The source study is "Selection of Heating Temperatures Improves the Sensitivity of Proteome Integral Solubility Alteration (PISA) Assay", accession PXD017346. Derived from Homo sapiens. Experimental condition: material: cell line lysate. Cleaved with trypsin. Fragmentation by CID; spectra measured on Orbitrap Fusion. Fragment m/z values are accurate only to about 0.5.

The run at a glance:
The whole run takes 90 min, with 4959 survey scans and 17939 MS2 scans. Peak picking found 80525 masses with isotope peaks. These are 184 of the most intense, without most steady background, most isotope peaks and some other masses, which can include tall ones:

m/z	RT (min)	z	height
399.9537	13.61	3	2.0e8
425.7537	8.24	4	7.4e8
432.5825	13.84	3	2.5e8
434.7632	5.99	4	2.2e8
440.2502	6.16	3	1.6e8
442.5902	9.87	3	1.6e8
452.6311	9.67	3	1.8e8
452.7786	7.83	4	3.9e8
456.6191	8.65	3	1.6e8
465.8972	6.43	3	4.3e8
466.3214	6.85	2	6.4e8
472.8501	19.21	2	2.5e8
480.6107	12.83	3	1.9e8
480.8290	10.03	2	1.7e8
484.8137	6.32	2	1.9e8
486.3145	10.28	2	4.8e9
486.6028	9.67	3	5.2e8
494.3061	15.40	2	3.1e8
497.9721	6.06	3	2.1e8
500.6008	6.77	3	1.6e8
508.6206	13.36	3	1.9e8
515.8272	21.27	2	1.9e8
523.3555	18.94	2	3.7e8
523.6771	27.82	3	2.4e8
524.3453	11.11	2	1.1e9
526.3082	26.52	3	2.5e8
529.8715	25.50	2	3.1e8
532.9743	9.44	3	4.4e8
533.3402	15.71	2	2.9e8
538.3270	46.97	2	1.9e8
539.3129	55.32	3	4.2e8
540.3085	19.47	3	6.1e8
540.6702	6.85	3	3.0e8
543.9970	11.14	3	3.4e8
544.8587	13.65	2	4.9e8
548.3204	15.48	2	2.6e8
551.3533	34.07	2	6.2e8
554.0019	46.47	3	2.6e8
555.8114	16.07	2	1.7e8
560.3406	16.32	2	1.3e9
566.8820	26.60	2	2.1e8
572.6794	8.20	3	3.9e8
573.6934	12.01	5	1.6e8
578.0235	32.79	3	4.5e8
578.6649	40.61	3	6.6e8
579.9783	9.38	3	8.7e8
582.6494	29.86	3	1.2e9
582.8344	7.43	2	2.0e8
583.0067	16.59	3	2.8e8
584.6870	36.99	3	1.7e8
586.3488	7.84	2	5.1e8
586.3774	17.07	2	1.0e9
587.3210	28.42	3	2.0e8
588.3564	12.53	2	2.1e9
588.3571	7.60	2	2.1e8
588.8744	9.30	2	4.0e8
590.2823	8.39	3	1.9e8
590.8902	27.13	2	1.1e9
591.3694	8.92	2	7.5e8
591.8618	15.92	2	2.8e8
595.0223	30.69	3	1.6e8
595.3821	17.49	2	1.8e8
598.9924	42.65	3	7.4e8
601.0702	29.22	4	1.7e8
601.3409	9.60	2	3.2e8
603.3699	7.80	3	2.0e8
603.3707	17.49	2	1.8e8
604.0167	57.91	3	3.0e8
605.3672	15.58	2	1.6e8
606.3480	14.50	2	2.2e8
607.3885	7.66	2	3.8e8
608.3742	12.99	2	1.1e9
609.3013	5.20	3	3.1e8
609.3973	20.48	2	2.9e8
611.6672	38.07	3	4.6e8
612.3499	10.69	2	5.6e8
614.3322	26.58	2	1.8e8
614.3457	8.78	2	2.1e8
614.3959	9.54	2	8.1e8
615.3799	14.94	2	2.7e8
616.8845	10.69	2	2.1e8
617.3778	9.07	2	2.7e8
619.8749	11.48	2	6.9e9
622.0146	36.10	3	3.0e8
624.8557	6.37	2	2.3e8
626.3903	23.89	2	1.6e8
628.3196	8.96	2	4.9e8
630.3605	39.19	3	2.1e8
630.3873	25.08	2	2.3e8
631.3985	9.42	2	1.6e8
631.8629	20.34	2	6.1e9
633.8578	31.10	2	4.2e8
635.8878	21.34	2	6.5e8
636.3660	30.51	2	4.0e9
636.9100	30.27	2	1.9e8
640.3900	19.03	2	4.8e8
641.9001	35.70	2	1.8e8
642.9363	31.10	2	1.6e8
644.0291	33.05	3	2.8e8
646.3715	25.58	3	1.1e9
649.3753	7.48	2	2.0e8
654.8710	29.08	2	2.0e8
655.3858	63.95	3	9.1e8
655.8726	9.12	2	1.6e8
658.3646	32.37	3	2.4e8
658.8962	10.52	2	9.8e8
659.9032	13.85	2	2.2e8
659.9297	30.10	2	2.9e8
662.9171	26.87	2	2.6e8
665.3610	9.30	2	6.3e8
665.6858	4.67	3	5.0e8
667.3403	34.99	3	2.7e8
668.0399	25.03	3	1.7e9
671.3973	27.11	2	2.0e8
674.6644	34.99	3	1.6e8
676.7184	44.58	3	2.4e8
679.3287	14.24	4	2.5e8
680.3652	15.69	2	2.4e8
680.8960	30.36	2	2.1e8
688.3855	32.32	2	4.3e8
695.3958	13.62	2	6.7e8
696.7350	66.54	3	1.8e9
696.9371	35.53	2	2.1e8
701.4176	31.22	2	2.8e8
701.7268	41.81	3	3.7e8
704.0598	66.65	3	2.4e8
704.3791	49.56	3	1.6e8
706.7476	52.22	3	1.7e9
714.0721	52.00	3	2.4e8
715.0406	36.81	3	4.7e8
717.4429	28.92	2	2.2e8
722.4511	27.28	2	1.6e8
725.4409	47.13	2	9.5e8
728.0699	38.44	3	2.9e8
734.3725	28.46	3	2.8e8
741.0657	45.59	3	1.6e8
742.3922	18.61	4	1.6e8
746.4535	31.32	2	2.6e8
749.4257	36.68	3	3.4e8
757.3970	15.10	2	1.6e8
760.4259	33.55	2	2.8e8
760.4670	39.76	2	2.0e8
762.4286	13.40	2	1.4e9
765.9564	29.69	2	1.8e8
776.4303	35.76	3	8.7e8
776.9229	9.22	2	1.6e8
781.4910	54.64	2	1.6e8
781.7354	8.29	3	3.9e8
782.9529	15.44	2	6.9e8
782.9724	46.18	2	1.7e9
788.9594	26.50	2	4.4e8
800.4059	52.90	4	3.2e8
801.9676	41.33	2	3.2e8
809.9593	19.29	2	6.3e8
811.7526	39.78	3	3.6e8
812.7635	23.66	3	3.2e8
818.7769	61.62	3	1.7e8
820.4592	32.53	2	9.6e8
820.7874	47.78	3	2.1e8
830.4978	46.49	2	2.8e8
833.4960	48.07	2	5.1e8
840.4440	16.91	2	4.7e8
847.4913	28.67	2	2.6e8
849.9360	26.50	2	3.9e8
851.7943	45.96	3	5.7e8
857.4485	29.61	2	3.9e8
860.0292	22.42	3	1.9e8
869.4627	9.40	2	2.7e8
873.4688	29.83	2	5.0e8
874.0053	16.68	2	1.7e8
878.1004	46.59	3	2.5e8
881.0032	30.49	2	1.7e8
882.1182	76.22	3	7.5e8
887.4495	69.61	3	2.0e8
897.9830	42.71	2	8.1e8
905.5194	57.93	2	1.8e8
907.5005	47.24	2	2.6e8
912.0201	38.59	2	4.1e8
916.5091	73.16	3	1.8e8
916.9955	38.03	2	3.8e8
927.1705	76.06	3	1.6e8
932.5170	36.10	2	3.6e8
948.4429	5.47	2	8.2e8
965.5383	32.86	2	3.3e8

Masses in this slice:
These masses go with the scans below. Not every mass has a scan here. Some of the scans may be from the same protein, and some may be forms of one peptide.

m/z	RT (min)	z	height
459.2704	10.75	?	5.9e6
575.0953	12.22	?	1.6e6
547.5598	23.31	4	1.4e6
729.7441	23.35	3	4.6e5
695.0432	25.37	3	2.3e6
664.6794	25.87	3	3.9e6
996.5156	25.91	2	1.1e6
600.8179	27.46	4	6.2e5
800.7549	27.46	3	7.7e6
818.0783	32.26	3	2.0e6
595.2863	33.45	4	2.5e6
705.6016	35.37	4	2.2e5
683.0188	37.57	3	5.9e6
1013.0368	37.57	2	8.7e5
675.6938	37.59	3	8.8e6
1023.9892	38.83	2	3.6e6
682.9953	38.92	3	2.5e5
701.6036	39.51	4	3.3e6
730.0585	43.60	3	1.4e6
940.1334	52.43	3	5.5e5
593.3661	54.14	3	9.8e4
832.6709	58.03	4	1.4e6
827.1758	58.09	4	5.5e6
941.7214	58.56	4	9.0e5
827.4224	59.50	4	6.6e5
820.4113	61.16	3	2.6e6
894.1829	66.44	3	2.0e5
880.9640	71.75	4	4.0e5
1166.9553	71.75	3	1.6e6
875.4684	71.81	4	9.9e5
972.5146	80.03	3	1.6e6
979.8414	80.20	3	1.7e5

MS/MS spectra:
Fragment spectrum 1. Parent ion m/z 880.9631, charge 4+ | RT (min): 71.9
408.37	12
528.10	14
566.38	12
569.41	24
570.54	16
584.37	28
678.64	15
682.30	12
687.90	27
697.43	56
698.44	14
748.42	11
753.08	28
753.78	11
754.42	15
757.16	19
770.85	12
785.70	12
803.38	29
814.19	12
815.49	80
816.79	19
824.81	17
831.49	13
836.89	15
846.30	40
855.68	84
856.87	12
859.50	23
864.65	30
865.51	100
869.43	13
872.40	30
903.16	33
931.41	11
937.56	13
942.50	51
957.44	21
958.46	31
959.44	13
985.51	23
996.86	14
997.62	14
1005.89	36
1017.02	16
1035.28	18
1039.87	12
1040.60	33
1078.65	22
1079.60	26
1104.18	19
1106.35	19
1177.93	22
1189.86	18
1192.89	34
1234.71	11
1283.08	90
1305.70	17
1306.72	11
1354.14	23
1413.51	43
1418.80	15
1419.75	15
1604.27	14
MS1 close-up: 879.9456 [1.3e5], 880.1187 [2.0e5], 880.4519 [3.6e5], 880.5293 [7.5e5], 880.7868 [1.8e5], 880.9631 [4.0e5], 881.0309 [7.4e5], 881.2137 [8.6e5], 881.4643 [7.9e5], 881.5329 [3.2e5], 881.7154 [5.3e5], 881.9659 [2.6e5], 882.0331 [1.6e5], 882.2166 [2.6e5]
Suggested sequence: (+229.16)-GPVTIPYPLFQSHVEDLYVEGLPEGIPFR with a sodium ion in place of a proton (+21.982 Da) (unlocalised) - low
Ions assigned: 408.37: y7^2+ | 566.38: b4-H2O | 584.37: b4 | 697.43: b5 | 698.44: b5 13C | 785.70: y20^3+ | 803.38: y14^2+ | 815.49: y7 | 855.68: y22^3+ | 942.50: y24^3+ | 957.44: b7 | 985.51: y9 | 996.86: y17^2+ | 1039.87: y18^2+ | 1104.18: y19^2+ | 1177.93: y20^2+ | 1283.08: y22^2+ | 1354.14: b22^2+

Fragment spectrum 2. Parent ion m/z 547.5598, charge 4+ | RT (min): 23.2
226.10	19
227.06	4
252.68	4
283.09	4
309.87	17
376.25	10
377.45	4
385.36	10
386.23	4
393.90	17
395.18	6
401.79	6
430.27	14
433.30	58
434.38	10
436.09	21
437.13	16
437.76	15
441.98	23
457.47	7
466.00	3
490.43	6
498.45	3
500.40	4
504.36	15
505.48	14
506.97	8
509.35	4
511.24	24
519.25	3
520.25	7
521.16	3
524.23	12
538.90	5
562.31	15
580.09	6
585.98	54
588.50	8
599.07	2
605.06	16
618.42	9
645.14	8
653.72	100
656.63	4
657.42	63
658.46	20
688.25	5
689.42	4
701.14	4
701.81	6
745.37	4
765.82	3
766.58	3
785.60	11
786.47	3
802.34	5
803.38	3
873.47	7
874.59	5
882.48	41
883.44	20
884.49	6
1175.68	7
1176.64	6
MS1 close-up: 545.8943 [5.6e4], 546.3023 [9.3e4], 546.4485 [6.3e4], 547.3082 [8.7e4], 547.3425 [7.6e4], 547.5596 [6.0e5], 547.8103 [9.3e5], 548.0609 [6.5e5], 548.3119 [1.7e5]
Suggested sequence: (+229.16)-ANELPQPPVPEPANAGK(+229.16) - very high
Ions assigned: 252.68: y3^2+ | 309.87: y4^2+ | 376.25: y1 | 393.90: y6^2+ | 433.30: y2 | 434.38: y2 13C | 441.98: b6^2+ | 504.36: y3 | 506.97: y8^2+ | 538.90: b8^2+ | 588.50: b9^2+ | 605.06: y10^2+ | 618.42: y4 | 653.72: y11^2+ | 657.42: b4 | 658.46: b4 13C | 785.60: b13^2+ | 882.48: b6 | 883.44: b6 13C | 1175.68: b9 | 1176.64: b9 13C

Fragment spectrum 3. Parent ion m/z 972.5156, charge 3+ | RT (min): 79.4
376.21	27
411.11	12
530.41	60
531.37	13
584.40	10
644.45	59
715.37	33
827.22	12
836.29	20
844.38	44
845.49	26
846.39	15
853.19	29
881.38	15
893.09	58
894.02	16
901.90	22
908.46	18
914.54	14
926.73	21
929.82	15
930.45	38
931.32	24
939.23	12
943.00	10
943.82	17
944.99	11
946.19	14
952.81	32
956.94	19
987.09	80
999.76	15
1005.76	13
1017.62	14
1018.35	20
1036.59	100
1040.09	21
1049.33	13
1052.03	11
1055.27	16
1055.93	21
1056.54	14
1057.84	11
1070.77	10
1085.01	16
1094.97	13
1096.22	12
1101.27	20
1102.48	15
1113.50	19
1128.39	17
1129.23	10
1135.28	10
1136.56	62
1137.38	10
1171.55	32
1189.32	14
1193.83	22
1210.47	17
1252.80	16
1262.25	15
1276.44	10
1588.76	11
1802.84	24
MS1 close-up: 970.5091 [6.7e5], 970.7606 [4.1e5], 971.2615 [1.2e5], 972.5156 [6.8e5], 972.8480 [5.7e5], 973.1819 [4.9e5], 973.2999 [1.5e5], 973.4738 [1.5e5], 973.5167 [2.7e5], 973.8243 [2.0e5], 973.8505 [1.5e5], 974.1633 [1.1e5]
Suggested sequence: (+229.16)-SIEWDLEDLEETIGIVEANPGK(+229.16) - high
Ions assigned: 376.21: y1 | 530.41: y3 | 531.37: y3 13C | 644.45: y4 | 715.37: y5 | 844.38: y6 | 893.09: b13-H2O^2+ | 901.90: b13^2+ | 930.45: b14^2+ | 987.09: b15^2+ | 1036.59: b16^2+ | 1056.54: y8 | 1101.27: b17^2+ | 1113.50: y9 | 1136.56: b18^2+ | 1193.83: b19^2+ | 1588.76: b11 | 1802.84: b13

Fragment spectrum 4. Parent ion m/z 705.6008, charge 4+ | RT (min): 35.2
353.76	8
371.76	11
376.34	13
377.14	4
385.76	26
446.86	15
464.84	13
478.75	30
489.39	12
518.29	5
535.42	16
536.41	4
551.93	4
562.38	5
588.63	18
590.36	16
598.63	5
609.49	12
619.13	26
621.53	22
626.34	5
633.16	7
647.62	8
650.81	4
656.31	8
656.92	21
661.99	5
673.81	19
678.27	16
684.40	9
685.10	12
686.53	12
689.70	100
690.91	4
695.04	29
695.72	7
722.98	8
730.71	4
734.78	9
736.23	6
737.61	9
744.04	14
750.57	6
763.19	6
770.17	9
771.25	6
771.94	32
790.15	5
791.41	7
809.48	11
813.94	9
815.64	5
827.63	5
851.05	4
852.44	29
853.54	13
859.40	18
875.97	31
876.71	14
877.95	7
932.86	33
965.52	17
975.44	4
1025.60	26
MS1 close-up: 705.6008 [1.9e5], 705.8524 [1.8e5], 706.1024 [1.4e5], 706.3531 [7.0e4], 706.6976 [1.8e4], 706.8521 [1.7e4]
Suggested sequence: (+229.16)-GM(+15.99)QAHWIGDC(+57.02)VGC(+57.02)HLDFTLK(+229.16) - very high
Ions assigned: 376.34: y1 | 377.14: y1 13C | 385.76: b5^2+ | 478.75: b6^2+ | 489.39: y2 | 535.42: b7^2+ | 551.93: y7^2+ | 562.38: b3 | 590.36: y3 | 619.13: b14^3+ | 621.53: b9^2+ | 633.16: b4 | 656.92: b15^3+ | 737.61: y4 | 770.17: b5 or b12-H2O^2+ | 852.44: y5 | 853.54: y5 13C | 859.40: b13^2+ | 875.97: y13^2+ | 932.86: y14^2+ | 965.52: y6 | 1025.60: y15^2+

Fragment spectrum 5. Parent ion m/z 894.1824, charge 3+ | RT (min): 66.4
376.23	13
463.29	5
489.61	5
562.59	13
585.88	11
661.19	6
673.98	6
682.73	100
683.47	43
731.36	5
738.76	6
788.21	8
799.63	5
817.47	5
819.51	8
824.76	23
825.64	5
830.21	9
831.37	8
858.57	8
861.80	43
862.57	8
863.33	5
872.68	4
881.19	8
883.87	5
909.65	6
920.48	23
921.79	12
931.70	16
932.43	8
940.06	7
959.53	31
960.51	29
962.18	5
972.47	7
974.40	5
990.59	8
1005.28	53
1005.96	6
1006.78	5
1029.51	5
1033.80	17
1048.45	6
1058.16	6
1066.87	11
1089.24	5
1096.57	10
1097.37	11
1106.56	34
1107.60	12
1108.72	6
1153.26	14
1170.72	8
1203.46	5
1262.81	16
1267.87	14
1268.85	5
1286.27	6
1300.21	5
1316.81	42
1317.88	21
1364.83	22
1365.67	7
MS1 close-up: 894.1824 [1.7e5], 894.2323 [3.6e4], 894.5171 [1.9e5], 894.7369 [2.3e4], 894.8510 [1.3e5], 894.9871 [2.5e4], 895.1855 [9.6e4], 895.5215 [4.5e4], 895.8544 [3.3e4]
Suggested sequence: (+229.16)-LGLSMVEFPLPPHLTC(+57.02)AVIK(+229.16) - very high
Ions assigned: 376.23: y1 | 585.88: y8^2+ | 682.73: y10^2+ | 731.36: b5 | 788.21: y12^2+ | 819.51: y5 | 824.76: b13^2+ | 861.80: y13^2+ | 881.19: b14^2+ | 920.48: y6 | 931.70: b15^2+ | 959.53: b7 | 1033.80: y7 | 1096.57: b18^2+ | 1106.56: b8 | 1107.60: b8 13C | 1153.26: b19^2+ | 1170.72: y8 | 1267.87: y9 | 1268.85: y9 13C | 1316.81: b10 | 1317.88: b10 13C | 1364.83: y10 | 1365.67: y10 13C

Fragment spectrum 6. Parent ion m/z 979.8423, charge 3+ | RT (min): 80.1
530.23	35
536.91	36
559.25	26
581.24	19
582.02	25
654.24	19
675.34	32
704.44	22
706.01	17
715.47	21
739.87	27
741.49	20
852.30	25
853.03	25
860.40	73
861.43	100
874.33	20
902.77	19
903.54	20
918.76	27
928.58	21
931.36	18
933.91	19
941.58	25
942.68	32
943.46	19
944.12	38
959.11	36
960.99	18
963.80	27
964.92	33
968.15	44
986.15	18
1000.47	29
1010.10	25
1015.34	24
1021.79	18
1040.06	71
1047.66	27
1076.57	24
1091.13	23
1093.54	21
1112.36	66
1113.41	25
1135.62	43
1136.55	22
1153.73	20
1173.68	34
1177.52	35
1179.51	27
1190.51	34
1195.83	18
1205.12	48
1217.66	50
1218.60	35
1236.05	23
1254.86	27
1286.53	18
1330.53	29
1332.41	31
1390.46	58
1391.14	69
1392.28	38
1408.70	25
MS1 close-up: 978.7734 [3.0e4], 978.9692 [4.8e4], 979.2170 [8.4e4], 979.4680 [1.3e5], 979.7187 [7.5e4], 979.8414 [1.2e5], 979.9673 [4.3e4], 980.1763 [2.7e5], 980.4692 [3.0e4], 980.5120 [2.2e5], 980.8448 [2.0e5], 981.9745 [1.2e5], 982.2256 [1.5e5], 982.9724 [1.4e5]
Compared with scan 3, the neutral mass is about 21.98 Da heavier. Shared peaks include that scan's y3 and y5. Shifted by that mass, divided by the ion's charge: scan 3's b14^2+ to 941.58, b16^2+ to 1047.66, b17^2+ to 1112.36.
Suggested sequence: (+229.16)-SIEWDLEDLEETIGIVEANPGK(+229.16) + a sodium ion in place of a proton (+21.982 Da) (site open) - high
Ions assigned: 530.23: y3 | 559.25: b3 | 715.47: y5 | 739.87: y12^2+ | 860.40: b5 | 861.43: y14^2+ | 918.76: y15^2+ | 941.58: b14^2+ | 1047.66: b16^2+ | 1112.36: b17^2+ | 1190.51: y19^2+ | 1217.66: b8 | 1218.60: b8 13C | 1254.86: y20^2+ | 1330.53: b9

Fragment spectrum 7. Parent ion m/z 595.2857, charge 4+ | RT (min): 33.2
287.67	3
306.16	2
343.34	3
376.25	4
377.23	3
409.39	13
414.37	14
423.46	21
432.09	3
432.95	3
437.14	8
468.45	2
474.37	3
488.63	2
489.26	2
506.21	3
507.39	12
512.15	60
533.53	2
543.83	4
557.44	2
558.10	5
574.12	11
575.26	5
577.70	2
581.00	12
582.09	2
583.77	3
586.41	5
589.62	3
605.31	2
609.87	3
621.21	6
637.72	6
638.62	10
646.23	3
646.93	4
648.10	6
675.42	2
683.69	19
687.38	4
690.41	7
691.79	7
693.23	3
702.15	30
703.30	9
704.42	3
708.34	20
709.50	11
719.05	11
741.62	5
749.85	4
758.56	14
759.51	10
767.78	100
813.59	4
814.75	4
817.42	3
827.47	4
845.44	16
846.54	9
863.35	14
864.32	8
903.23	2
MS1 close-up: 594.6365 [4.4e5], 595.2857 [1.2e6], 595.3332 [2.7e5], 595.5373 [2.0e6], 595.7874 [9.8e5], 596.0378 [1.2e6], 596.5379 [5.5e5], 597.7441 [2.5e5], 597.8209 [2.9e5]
Suggested sequence: (+229.16)-LMFSHPAFNQLC(+57.02)EHMMR - very high
Ions assigned: 306.16: y2 | 423.46: b5^2+ | 437.14: y3 | 474.37: b2 | 507.39: b7^2+ | 512.15: y12^3+ | 574.12: y4 | 575.26: y4 13C | 581.00: b8^2+ | 609.87: y9^2+ | 683.69: y10^2+ | 702.15: b10^2+ | 703.30: y5 | 704.42: y5 13C | 708.34: b4 | 709.50: b4 13C | 719.05: y11^2+ | 758.56: b11^2+ or y12-H2O^2+ | 767.78: y12^2+ | 845.44: b5 | 846.54: b5 13C | 863.35: y6 | 864.32: y6 13C

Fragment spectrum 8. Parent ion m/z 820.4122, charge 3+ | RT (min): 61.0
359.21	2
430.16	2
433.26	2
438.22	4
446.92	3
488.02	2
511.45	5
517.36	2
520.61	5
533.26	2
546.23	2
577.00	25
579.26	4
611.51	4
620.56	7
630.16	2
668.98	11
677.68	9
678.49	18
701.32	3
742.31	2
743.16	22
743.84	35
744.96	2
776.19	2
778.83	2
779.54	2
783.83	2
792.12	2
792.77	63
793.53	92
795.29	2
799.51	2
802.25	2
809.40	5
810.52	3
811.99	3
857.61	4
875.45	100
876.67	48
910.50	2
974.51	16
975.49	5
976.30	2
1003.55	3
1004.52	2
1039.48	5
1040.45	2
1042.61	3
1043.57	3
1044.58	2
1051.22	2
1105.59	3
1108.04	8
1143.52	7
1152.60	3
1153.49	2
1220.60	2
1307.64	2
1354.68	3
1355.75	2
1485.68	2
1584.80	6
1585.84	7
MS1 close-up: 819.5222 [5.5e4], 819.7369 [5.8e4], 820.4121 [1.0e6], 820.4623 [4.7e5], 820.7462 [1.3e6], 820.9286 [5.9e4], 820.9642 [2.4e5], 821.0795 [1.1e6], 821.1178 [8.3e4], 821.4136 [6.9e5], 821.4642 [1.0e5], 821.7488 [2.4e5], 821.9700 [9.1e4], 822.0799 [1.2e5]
Suggested sequence: (+229.16)-MTAYITELSDMVPTC(+57.02)SALAR - very high
Ions assigned: 359.21: y3 | 438.22: y8^2+ | 517.36: y5 | 533.26: b3 | 577.00: b8^2+ | 668.98: b10-H2O^2+ | 677.68: b10^2+ | 743.84: b11^2+ | 792.77: b12^2+ | 809.40: b5 | 810.52: b5 13C | 875.45: y8 | 910.50: b6 | 974.51: y9 | 975.49: y9 13C | 1039.48: b7 | 1040.45: b7 13C | 1105.59: y10 | 1152.60: b8 | 1153.49: b8 13C | 1220.60: y11 | 1307.64: y12 | 1354.68: b10 | 1355.75: b10 13C | 1485.68: b11 | 1584.80: b12 | 1585.84: b12 13C

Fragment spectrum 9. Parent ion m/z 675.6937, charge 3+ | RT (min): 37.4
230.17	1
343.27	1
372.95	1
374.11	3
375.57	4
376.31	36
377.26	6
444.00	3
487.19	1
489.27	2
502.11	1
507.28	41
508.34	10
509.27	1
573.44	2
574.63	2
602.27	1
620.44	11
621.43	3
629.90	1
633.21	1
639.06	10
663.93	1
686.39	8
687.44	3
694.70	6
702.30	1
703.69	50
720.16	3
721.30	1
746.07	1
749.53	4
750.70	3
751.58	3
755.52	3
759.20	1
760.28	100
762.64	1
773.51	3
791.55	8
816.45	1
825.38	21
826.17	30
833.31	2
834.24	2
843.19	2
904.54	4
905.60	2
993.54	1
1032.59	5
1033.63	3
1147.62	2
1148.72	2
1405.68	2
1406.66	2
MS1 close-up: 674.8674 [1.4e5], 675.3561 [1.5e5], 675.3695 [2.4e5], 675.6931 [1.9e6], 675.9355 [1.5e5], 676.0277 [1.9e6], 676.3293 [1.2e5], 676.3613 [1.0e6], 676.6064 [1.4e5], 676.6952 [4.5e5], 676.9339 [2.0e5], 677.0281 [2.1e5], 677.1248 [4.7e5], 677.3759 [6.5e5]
Suggested sequence: (+229.16)-LTELSMQDEELMK(+229.16) - very high
Ions assigned: 376.31: y1 | 377.26: y1 13C | 444.00: b6-H2O^2+ | 507.28: y2 | 508.34: y2 13C | 574.63: b8^2+ | 620.44: y3 | 621.43: y3 13C | 639.06: b9^2+ | 686.39: b4 | 687.44: b4 13C | 703.69: b10^2+ | 749.53: y4 | 755.52: b5-H2O | 760.28: b11^2+ | 773.51: b5 | 791.55: y11^2+ | 825.38: b12^2+ | 904.54: b6 | 905.60: b6 13C | 993.54: y6 | 1032.59: b7 | 1033.63: b7 13C | 1147.62: b8 | 1148.72: b8 13C | 1405.68: b10 | 1406.66: b10 13C

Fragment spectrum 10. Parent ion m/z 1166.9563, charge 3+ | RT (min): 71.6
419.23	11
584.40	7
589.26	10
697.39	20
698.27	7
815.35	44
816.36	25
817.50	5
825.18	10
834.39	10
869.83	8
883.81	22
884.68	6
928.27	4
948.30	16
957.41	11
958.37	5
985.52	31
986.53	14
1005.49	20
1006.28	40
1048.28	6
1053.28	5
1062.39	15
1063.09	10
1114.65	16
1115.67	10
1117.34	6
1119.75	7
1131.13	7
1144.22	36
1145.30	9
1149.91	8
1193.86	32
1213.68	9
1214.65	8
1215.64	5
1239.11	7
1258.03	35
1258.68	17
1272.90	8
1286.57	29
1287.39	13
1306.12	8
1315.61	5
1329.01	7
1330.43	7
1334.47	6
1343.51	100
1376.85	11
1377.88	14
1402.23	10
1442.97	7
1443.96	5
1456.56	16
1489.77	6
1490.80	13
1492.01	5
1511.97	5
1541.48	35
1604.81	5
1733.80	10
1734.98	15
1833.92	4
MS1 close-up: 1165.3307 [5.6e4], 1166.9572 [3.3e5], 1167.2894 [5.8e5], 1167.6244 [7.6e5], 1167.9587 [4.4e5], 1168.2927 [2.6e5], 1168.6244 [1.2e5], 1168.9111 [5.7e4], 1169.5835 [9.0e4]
Suggested sequence: (+229.16)-GPVTIPYPLFQSHVEDLYVEGLPEGIPFR - very high
Ions assigned: 419.23: y3 | 584.40: b4 | 589.26: y5 | 697.39: b5 | 698.27: b5 13C | 815.35: y7 | 816.36: y7 13C | 834.39: b13^2+ | 883.81: b14^2+ | 948.30: b15^2+ | 957.41: b7 | 958.37: b7 13C | 985.52: y9 | 986.53: y9 13C | 1005.49: b16^2+ | 1053.28: b17-H2O^2+ | 1062.39: b17^2+ | 1114.65: y10 | 1115.67: y10 13C | 1213.68: y11 | 1214.65: y11 13C | 1258.03: b20^2+ | 1286.57: b21^2+ | 1376.85: y12 | 1442.97: b11 | 1443.96: b11 13C | 1489.77: y13 | 1511.97: b12-H2O | 1604.81: y14 | 1733.80: y15

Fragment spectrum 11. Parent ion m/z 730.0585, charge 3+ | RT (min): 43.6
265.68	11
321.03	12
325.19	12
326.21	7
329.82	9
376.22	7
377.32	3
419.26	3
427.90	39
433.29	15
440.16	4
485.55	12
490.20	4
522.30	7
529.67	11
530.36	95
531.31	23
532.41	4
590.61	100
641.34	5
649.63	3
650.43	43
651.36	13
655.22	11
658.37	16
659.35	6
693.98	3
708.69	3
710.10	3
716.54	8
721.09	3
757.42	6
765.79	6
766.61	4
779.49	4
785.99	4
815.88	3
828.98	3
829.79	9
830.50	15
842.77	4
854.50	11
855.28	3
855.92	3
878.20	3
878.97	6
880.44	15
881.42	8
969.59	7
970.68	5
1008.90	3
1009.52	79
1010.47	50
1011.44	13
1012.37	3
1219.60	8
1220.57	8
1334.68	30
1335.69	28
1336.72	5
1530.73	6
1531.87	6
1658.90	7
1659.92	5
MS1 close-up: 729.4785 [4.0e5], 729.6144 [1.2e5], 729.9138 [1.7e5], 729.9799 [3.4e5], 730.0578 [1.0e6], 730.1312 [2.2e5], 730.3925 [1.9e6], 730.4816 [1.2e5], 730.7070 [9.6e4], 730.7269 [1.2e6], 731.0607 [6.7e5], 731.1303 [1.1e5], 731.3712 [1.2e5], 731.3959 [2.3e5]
Suggested sequence: (+42.01)-SNPFAHLAEPLDPVQPGK(+229.16) - very high
Ions assigned: 265.68: y3^2+ | 329.82: y4^2+ | 376.22: y1 | 427.90: y6^2+ | 433.29: y2 | 485.55: y7^2+ | 530.36: y3 | 590.61: y9^2+ | 641.34: y4-NH3 | 655.22: y10^2+ | 658.37: y4 | 659.35: y4 13C | 716.54: b13^2+ | 829.79: b15^2+ | 854.50: y6 | 880.44: b8 | 881.42: b8 13C | 969.59: y7 | 970.68: y7 13C | 1009.52: b9 | 1010.47: b9 13C | 1219.60: b11 | 1334.68: b12 | 1335.69: b12 13C | 1530.73: b14 | 1531.87: b14 13C | 1658.90: b15 | 1659.92: b15 13C

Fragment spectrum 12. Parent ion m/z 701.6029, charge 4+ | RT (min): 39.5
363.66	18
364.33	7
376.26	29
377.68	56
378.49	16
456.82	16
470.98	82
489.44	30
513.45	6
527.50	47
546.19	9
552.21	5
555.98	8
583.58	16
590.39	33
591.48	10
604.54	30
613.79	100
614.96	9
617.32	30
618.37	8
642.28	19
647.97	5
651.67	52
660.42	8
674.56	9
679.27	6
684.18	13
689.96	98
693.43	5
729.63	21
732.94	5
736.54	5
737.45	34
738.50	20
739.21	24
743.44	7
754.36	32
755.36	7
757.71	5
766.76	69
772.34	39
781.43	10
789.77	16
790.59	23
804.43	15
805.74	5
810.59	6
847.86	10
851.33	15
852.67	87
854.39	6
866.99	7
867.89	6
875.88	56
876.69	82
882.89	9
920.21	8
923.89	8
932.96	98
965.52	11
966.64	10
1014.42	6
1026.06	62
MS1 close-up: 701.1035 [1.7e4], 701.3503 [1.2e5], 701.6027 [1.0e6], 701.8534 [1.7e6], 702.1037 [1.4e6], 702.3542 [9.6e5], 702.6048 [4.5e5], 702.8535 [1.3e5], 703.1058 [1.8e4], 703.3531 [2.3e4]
Relative to scan 4, the neutral mass is about 15.99 Da lighter. The peaks in common include that scan's y1, y2, y3, y4, y5, y6, y13^2+ and y14^2+. Shifted by that mass, divided by the ion's charge: scan 4's b3 to 546.19, b4 to 617.32, b5^2+ to 377.68, b6^2+ to 470.98, b7^2+ to 527.50.
Suggested sequence: (+229.16)-GMQAHWIGDC(+57.02)VGC(+57.02)HLDFTLK(+229.16) - very high
Ions assigned: 376.26: y1 | 377.68: b5^2+ | 470.98: b6^2+ | 489.44: y2 | 527.50: b7^2+ | 546.19: b3 | 590.39: y3 | 591.48: y3 13C | 613.79: b14^3+ or b9^2+ | 617.32: b4 | 618.37: b4 13C | 651.67: b15^3+ | 660.42: y9^2+ | 689.96: b16^3+ | 693.43: b10^2+ | 737.45: y4 | 738.50: y4 13C | 754.36: b5 | 755.36: b5 13C | 772.34: b18^3+ | 789.77: y11^2+ | 847.86: y12^2+ | 851.33: b13^2+ | 852.67: y5 | 866.99: y13-H2O^2+ | 875.88: y13^2+ | 932.96: y14^2+ | 965.52: y6

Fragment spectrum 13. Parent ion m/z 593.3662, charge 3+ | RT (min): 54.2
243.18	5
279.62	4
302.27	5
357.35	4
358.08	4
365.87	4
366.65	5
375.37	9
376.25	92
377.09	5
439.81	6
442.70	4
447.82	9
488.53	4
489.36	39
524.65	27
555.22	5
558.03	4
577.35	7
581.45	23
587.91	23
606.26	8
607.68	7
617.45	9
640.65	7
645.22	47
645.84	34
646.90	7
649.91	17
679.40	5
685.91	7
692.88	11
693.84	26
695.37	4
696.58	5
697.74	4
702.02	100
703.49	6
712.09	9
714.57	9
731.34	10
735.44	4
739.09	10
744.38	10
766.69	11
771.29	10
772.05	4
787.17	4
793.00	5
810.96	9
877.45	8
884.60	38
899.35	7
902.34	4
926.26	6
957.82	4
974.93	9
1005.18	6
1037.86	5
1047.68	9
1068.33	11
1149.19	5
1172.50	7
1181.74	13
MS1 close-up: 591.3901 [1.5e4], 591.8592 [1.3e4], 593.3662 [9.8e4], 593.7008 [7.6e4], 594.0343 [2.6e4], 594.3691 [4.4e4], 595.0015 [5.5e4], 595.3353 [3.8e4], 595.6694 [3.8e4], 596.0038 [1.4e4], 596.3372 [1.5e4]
Suggested sequence: (+229.16)-LLVSELYNQLK(+229.16) - very high
Ions assigned: 376.25: y1 | 377.09: y1 13C | 442.70: b6^2+ | 447.82: y5^2+ | 489.36: y2 | 524.65: b7^2+ | 581.45: b8^2+ | 617.45: y3 | 645.22: b9^2+ | 692.88: b10-H2O^2+ | 702.02: b10^2+ | 731.34: y4 | 884.60: b6 | 1047.68: b7

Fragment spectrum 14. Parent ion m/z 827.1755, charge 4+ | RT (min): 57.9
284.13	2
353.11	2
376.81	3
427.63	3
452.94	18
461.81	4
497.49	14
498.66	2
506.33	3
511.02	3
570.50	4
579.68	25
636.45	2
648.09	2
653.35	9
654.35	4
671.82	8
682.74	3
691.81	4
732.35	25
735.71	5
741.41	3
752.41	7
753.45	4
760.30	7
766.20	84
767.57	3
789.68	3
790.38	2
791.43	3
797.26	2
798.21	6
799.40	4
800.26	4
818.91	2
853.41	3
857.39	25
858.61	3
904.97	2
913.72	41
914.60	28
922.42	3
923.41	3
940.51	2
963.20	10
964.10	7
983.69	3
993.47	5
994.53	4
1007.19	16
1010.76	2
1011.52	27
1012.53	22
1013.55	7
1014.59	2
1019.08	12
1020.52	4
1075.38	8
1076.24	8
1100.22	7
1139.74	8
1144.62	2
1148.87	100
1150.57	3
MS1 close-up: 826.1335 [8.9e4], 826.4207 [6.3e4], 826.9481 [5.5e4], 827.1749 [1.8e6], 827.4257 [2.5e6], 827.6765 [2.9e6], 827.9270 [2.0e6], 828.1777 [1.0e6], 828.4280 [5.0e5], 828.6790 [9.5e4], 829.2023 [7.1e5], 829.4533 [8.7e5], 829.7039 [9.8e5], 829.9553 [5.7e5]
Suggested sequence: (+229.16)-EFFVTSAPWSVIDQQAIHPELNGATYR - very high
Ions assigned: 506.33: b2 | 579.68: y10^2+ | 653.35: b3 | 654.35: b3 13C | 671.82: y12^2+ or y18^3+ | 752.41: b4 | 753.45: b4 13C | 766.20: y20^3+ | 853.41: b5 | 857.39: y15^2+ | 913.72: y16^2+ | 922.42: b6-H2O | 940.51: b6 | 963.20: y17^2+ | 993.47: b7-H2O | 994.53: b7-H2O 13C | 1011.52: b7 | 1012.53: b7 13C | 1020.52: y9

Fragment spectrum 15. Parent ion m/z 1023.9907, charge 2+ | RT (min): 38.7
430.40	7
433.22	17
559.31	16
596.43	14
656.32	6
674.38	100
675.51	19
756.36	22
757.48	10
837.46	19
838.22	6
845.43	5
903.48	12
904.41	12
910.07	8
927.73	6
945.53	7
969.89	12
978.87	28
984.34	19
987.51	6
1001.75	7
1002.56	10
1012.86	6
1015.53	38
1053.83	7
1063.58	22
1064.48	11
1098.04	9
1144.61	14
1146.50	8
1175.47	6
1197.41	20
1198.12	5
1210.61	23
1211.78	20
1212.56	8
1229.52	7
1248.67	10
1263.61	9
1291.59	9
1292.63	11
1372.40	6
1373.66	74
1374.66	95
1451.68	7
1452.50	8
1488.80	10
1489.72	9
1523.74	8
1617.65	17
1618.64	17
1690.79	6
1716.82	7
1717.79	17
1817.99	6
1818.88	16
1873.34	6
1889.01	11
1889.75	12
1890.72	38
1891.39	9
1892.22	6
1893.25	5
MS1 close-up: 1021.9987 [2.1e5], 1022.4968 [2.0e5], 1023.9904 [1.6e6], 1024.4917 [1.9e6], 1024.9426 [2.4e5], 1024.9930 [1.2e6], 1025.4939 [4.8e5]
Suggested sequence: (+229.16)-TVEDYFC(+57.02)FC(+57.02)YGK(+229.16) - very high
Ions assigned: 430.40: b2 | 433.22: y2 | 559.31: b3 | 596.43: y3 | 656.32: b4-H2O | 674.38: b4 | 675.51: b4 13C | 756.36: y4 | 757.48: y4 13C | 837.46: b5 | 903.48: y5 | 984.34: b6 | 1063.58: y6 | 1064.48: y6 13C | 1144.61: b7 | 1210.61: y7 | 1211.78: y7 13C | 1263.61: a8 | 1291.59: b8 | 1373.66: y8 | 1451.68: b9 | 1452.50: b9 13C | 1488.80: y9 | 1489.72: y9 13C | 1617.65: y10 | 1618.64: y10 13C | 1716.82: y11

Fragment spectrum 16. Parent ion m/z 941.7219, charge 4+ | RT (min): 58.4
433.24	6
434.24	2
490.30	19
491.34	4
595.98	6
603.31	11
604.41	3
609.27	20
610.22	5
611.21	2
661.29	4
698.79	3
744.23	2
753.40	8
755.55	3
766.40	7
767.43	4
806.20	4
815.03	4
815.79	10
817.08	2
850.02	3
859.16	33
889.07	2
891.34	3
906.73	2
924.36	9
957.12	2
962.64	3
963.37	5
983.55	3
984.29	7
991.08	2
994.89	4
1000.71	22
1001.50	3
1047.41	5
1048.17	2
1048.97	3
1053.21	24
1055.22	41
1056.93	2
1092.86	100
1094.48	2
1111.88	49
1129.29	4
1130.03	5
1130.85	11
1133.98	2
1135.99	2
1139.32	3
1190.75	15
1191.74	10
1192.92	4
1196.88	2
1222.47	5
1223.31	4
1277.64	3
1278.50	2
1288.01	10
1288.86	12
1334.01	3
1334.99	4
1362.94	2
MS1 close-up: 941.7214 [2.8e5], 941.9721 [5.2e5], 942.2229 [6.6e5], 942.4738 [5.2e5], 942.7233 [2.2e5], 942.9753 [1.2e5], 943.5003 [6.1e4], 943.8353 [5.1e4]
Suggested sequence: (+229.16)-YTDPHNPHSPFNTAVADYWMPVDLYIGGK(+229.16) - very high
Ions assigned: 433.24: y2 | 434.24: y2 13C | 490.30: y3 | 491.34: y3 13C | 603.31: y4 | 604.41: y4 13C | 609.27: b3 | 610.22: b3 13C | 766.40: y5 | 767.43: y5 13C | 859.16: b20^3+ | 924.36: b22^3+ | 1047.41: b17^2+ | 1190.75: y9 | 1191.74: y9 13C | 1288.01: b20^2+

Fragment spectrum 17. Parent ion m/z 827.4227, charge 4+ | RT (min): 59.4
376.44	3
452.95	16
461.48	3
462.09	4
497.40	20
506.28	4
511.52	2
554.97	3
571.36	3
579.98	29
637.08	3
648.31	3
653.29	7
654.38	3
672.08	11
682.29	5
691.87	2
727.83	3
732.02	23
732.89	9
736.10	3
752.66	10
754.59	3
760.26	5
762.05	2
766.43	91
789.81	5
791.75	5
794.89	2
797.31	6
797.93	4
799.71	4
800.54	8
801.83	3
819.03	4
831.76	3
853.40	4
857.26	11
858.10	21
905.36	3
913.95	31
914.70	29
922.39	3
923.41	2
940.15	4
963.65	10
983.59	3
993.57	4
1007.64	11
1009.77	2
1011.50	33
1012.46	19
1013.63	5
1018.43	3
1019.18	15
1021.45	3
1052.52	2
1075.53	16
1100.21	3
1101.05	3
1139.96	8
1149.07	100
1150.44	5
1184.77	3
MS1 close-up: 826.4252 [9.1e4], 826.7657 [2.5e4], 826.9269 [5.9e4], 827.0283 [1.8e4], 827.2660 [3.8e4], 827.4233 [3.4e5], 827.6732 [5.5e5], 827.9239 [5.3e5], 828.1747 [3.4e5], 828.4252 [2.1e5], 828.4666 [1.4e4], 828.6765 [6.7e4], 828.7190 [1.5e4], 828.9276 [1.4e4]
Relative to scan 14, the neutral mass is about 0.99 Da heavier. Shared peaks include that scan's b3, b5, b7, y10^2+, y15^2+, y16^2+, y17^2+ and y20^3+.
Suggested sequence: (+229.16)-EFFVTSAPWSVIDQQAIHPELN(+0.98)GATYR - high
Ions assigned: 506.28: b2 | 579.98: y10^2+ | 653.29: b3 | 654.38: b3 13C | 672.08: y12^2+ or y18^3+ | 682.29: y6 | 766.43: y20^3+ | 853.40: b5 | 857.26: y15^2+ | 913.95: y16^2+ | 963.65: y17^2+ | 993.57: b7-H2O | 1011.50: b7 | 1012.46: b7 13C | 1021.45: y9 | 1075.53: b17^2+ | 1100.21: y19^2+ | 1149.07: y20^2+

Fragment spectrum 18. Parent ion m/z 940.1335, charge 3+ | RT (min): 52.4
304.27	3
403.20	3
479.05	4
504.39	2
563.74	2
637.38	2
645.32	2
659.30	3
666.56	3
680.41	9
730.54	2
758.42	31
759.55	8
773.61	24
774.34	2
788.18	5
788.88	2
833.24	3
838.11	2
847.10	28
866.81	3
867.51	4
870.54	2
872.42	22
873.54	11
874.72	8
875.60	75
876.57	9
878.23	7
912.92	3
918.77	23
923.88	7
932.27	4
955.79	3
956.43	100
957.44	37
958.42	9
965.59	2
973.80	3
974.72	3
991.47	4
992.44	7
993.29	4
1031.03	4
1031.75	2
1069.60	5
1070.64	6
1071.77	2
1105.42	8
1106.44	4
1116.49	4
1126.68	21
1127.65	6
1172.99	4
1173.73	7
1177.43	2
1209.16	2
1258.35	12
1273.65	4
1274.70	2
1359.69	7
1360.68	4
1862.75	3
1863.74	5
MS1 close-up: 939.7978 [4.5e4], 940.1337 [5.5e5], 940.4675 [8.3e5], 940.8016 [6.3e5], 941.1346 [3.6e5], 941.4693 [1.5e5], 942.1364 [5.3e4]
Suggested sequence: (+229.16)-GMQVINPM(+15.99)GWDAFGLPAENAAVER - very high
Ions assigned: 304.27: y2 | 403.20: y3 | 563.74: y11^2+ | 637.38: y12^2+ | 645.32: b4 | 659.30: y6 | 680.41: b10^2+ | 758.42: b5 | 759.55: b5 13C | 773.61: b12^2+ | 847.10: b13^2+ | 872.42: b6 | 873.54: b6 13C | 875.60: b14^2+ | 956.43: y9 | 957.44: y9 13C | 973.80: y18^2+ | 1031.03: y19^2+ | 1069.60: y10 | 1116.49: b8 | 1126.68: y11 | 1127.65: y11 13C | 1172.99: b20^2+ | 1258.35: b22^2+ | 1273.65: y12 | 1274.70: y12 13C | 1359.69: b10 | 1360.68: b10 13C | 1862.75: b15

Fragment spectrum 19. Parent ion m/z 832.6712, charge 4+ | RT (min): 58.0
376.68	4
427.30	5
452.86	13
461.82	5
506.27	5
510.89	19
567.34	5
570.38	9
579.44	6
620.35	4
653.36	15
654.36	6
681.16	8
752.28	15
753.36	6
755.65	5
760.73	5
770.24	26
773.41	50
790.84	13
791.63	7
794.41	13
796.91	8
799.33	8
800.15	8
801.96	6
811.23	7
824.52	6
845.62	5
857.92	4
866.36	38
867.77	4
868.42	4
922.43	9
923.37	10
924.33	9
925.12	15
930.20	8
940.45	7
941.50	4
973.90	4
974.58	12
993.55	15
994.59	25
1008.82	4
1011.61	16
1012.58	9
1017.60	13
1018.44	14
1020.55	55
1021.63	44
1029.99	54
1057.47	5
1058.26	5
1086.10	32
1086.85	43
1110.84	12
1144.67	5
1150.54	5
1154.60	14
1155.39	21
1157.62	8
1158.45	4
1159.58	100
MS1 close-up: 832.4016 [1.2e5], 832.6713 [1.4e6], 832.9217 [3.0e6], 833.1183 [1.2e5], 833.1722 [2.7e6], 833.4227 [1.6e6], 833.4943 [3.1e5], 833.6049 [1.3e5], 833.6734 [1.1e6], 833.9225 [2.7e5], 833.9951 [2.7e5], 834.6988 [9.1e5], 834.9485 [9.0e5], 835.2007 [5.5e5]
Relative to scan 14, this peptide measures about 21.98 Da heavier. The peaks in common include that scan's b2, b3, b4, b6, b7 and y9. Moved by the same mass, divided by the ion's charge: that scan's y17^2+ to 973.90, y20^3+ to 773.41.
Suggested sequence: (+229.16)-EFFVTSAPWSVIDQQAIHPELNGATYR with a sodium ion in place of a proton (+21.982 Da) (unlocalised) - high
Ions assigned: 506.27: b2 | 510.89: y9^2+ | 567.34: y5 | 653.36: b3 | 654.36: b3 13C | 752.28: b4 | 753.36: b4 13C | 773.41: y20^3+ | 794.41: y7 | 796.91: y21^3+ | 799.33: y14^2+ | 866.36: b13^2+ | 922.43: b6-H2O | 923.37: y8 | 940.45: b6 | 941.50: b6 13C | 973.90: y17^2+ | 993.55: b7-H2O | 1011.61: b7 | 1012.58: b7 13C | 1017.60: y18^2+ | 1020.55: y9 | 1021.63: y9 13C | 1029.99: b16^2+ | 1086.10: b17^2+ | 1110.84: y19^2+ | 1154.60: b18^2+ | 1157.62: y10 | 1158.45: y10 13C

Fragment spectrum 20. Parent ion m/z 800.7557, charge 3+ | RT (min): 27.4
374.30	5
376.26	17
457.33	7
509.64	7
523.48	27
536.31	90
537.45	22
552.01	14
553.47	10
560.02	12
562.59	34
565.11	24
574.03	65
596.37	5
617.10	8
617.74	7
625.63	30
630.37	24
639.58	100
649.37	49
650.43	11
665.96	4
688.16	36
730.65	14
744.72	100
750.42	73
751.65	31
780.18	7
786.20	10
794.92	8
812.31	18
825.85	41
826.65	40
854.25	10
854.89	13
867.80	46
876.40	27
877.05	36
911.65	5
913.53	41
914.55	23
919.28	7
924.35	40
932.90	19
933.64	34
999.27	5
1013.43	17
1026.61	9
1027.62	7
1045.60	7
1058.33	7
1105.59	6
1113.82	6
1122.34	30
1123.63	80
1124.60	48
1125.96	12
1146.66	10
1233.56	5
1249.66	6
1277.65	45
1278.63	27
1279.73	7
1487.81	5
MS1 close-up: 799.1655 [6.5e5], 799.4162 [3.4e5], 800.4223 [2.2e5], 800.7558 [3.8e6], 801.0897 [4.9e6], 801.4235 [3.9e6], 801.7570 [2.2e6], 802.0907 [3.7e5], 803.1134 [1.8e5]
Suggested sequence: (+229.16)-RQPSMSETMPLYTLC(+57.02)K(+229.16) - very high
Ions assigned: 376.26: y1 | 457.33: y5^2+ | 523.48: b7^2+ | 536.31: y2 | 537.45: y2 13C | 562.59: y7^2+ | 574.03: b8^2+ | 630.37: b9-H2O^2+ | 639.58: b9^2+ | 649.37: y3 | 650.43: y3 13C | 688.16: b10^2+ | 744.72: b11^2+ | 750.42: y4 | 786.20: y11^2+ | 794.92: precursor-H2O^3+ | 825.85: b12^2+ | 876.40: b13^2+ | 913.53: y5 | 914.55: y5 13C | 932.90: b14^2+ | 1013.43: b15^2+ | 1026.61: y6 | 1027.62: y6 13C | 1045.60: b7 | 1105.59: y7-H2O | 1123.63: y7 | 1124.60: y7 13C | 1146.66: b8 | 1277.65: b9 | 1278.63: b9 13C | 1487.81: b11

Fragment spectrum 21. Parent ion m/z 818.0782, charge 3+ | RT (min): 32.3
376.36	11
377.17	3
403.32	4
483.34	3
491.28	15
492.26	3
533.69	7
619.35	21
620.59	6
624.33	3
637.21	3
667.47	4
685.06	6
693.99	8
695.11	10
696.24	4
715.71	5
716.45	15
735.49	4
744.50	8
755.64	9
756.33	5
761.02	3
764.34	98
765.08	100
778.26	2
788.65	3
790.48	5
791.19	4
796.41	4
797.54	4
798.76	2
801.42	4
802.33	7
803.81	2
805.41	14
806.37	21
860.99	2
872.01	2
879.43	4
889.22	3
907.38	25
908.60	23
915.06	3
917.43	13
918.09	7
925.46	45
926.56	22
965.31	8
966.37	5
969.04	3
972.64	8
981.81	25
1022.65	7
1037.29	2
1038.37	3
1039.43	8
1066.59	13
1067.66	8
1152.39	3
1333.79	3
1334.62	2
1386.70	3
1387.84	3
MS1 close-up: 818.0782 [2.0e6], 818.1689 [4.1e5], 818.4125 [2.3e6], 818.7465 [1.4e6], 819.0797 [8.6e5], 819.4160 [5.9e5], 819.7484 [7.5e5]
Suggested sequence: ELHMLATEPPPGITC(+57.02)WQDK(+229.16) - very high
Ions assigned: 376.36: y1 | 377.17: y1 13C | 403.32: y4^2+ | 491.28: y2 | 492.26: y2 13C | 619.35: y3 | 624.33: b5 | 637.21: b12^2+ | 693.99: b13^2+ | 695.11: b6 | 696.24: b6 13C | 744.50: b14^2+ | 755.64: y11-H2O^2+ | 764.34: y11^2+ | 796.41: b7 | 805.41: y4 | 879.43: y13^2+ | 907.38: b8-H2O | 915.06: y14^2+ | 917.43: b16^2+ | 925.46: b8 | 926.56: b8 13C | 965.31: y5 | 966.37: y5 13C | 981.81: b17^2+ | 1022.65: b9 | 1037.29: y16^2+ | 1039.43: b18^2+ | 1066.59: y6 | 1067.66: y6 13C | 1333.79: y9 | 1334.62: y9 13C | 1386.70: b13 | 1387.84: b13 13C

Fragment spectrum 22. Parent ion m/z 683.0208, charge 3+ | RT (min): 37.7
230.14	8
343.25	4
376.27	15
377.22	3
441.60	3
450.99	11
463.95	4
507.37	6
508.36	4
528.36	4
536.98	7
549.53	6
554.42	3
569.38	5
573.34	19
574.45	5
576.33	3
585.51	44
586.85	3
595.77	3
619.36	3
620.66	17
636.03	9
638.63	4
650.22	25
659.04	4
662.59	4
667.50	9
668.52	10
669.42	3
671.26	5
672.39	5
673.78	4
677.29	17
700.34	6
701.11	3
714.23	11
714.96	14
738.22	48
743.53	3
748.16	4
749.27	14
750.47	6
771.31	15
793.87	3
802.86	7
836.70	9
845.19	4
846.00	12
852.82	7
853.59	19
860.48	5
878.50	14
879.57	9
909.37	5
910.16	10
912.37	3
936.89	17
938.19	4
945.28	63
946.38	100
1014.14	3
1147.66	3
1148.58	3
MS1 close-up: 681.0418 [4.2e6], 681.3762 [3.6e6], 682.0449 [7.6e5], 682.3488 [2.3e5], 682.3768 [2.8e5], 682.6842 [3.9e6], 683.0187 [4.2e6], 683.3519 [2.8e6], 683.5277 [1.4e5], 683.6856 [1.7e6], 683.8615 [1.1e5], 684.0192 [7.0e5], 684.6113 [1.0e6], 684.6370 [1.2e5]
Against scan 9, the neutral mass is about 21.98 Da heavier. Recurring here: scan 9's b8, y1, y2 and y4. Shifted by that mass, divided by the ion's charge: that scan's b9^2+ to 650.22, b10^2+ to 714.23, b11^2+ to 771.31, b12^2+ to 836.70.
Suggested sequence: (+229.16)-LTELSMQDEELMK(+229.16) with a sodium ion in place of a proton (+21.982 Da) (unlocalised) - high
Ions assigned: 343.25: b1 | 376.27: y1 | 377.22: y1 13C | 450.99: y5^2+ | 507.37: y2 | 573.34: b3 | 650.22: b9^2+ | 668.52: b4-H2O | 669.42: b4-H2O 13C | 677.29: precursor-H2O^3+ | 714.23: b10^2+ | 738.22: y10^2+ | 749.27: y4 | 750.47: y4 13C | 771.31: b11^2+ | 836.70: b12^2+ | 852.82: y12^2+ | 1147.66: b8 | 1148.58: b8 13C

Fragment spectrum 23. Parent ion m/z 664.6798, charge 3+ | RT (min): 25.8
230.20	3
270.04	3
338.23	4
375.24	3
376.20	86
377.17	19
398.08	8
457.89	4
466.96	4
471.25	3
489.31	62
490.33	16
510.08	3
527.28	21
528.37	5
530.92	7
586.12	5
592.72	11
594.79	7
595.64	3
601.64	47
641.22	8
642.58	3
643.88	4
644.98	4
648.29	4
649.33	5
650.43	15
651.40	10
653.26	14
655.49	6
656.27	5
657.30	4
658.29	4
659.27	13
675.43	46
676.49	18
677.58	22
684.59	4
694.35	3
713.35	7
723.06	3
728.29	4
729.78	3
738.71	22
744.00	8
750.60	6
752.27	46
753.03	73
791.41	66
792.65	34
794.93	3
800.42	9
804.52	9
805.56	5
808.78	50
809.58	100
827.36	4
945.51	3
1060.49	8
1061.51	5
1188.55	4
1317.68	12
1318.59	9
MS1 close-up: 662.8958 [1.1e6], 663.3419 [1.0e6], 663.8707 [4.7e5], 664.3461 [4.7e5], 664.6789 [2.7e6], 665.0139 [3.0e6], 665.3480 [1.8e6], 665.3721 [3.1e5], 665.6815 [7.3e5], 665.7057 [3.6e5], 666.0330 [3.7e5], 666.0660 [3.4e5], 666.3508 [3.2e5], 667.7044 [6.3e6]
Suggested sequence: (+229.16)-GDFQNPGDQEWLK(+229.16) - very high
Ions assigned: 338.23: y3^2+ | 376.20: y1 | 377.17: y1 13C | 466.96: y5^2+ | 489.31: y2 | 490.33: y2 13C | 530.92: b8^2+ | 592.72: y8-H2O^2+ or y8-NH3^2+ | 594.79: b9^2+ | 601.64: y8^2+ | 650.43: b10-H2O^2+ | 659.27: b10^2+ or b4-H2O | 675.43: y3 | 676.49: y3 13C | 677.58: b4 | 752.27: b11^2+ | 791.41: b5 | 804.52: y4 | 805.56: y4 13C | 808.78: b12^2+ | 945.51: b7 | 1060.49: b8 | 1061.51: b8 13C | 1188.55: b9 | 1317.68: b10 | 1318.59: b10 13C

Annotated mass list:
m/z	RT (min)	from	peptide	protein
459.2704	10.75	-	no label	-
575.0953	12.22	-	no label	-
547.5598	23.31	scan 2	(+229.16)-ANELPQPPVPEPANAGK(+229.16)	GTF2I
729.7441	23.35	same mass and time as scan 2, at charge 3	(+229.16)-ANELPQPPVPEPANAGK(+229.16)	GTF2I
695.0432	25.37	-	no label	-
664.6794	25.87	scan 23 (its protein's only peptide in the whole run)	(+229.16)-GDFQNPGDQEWLK(+229.16)	ARHGAP12 (rests on one peptide)
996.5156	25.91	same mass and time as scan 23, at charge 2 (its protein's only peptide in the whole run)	(+229.16)-GDFQNPGDQEWLK(+229.16)	ARHGAP12 (rests on one peptide)
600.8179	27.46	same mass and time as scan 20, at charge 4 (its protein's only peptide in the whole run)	(+229.16)-RQPSMSETMPLYTLC(+57.02)K(+229.16)	CTDP1 (rests on one peptide)
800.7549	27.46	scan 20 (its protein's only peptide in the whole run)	(+229.16)-RQPSMSETMPLYTLC(+57.02)K(+229.16)	CTDP1 (rests on one peptide)
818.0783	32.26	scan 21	ELHMLATEPPPGITC(+57.02)WQDK(+229.16)	UBE2T
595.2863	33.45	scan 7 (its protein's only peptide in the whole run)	(+229.16)-LMFSHPAFNQLC(+57.02)EHMMR	FASTKD2 (rests on one peptide)
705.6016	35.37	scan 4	(+229.16)-GM(+15.99)QAHWIGDC(+57.02)VGC(+57.02)HLDFTLK(+229.16)	LARS2
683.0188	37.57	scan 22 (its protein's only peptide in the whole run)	(+229.16)-LTELSMQDEELMK(+229.16) + a sodium ion in place of a proton (+21.982 Da) (site open)	TIMM10 (rests on one peptide)
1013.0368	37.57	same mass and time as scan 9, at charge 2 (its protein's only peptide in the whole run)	(+229.16)-LTELSMQDEELMK(+229.16)	TIMM10 (rests on one peptide)
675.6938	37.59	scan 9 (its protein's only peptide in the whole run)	(+229.16)-LTELSMQDEELMK(+229.16)	TIMM10 (rests on one peptide)
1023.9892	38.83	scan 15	(+229.16)-TVEDYFC(+57.02)FC(+57.02)YGK(+229.16)	GTF2I
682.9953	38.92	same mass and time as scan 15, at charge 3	(+229.16)-TVEDYFC(+57.02)FC(+57.02)YGK(+229.16)	GTF2I
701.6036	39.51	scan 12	(+229.16)-GMQAHWIGDC(+57.02)VGC(+57.02)HLDFTLK(+229.16)	LARS2
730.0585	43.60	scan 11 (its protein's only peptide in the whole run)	(+42.01)-SNPFAHLAEPLDPVQPGK(+229.16)	ACO1 (rests on one peptide)
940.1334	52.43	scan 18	(+229.16)-GMQVINPM(+15.99)GWDAFGLPAENAAVER	LARS2
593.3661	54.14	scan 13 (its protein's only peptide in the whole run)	(+229.16)-LLVSELYNQLK(+229.16)	CUL4A (rests on one peptide)
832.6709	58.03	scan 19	(+229.16)-EFFVTSAPWSVIDQQAIHPELNGATYR and a sodium ion in place of a proton (+21.982 Da), position not fixed by the fragments	CTBP2
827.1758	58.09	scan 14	(+229.16)-EFFVTSAPWSVIDQQAIHPELNGATYR	CTBP2
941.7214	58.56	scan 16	(+229.16)-YTDPHNPHSPFNTAVADYWMPVDLYIGGK(+229.16)	LARS2
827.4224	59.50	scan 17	(+229.16)-EFFVTSAPWSVIDQQAIHPELN(+0.98)GATYR	CTBP2
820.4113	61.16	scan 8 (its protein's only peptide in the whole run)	(+229.16)-MTAYITELSDMVPTC(+57.02)SALAR	ARNT (rests on one peptide)
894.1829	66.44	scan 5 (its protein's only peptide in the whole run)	(+229.16)-LGLSMVEFPLPPHLTC(+57.02)AVIK(+229.16)	DHX40 (rests on one peptide)
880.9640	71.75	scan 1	(+229.16)-GPVTIPYPLFQSHVEDLYVEGLPEGIPFR with a sodium ion in place of a proton (+21.982 Da) (unlocalised) (only a guess)	GTF2I, if the peptide is right
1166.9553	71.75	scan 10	(+229.16)-GPVTIPYPLFQSHVEDLYVEGLPEGIPFR	GTF2I
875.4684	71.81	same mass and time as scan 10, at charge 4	(+229.16)-GPVTIPYPLFQSHVEDLYVEGLPEGIPFR	GTF2I
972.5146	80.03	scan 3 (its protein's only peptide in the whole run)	(+229.16)-SIEWDLEDLEETIGIVEANPGK(+229.16)	STX10 (rests on one peptide)
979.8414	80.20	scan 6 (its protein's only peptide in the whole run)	(+229.16)-SIEWDLEDLEETIGIVEANPGK(+229.16) + a sodium ion in place of a proton (+21.982 Da) (site open)	STX10 (rests on one peptide)

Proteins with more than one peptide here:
- Scans 2, 10 and 15: 3 peptides of General transcription factor II-I (GTF2I, P78347). These scans cover residues 115-126, 327-343 and 381-409 of its 998 residues. Scan 1 may belong here too.
- Scans 4, 12, 16 and 18: 3 peptides of Leucine--tRNA ligase, mitochondrial (LARS2, Q15031). These scans cover residues 119-142, 267-286 and 533-561 of its 903 residues.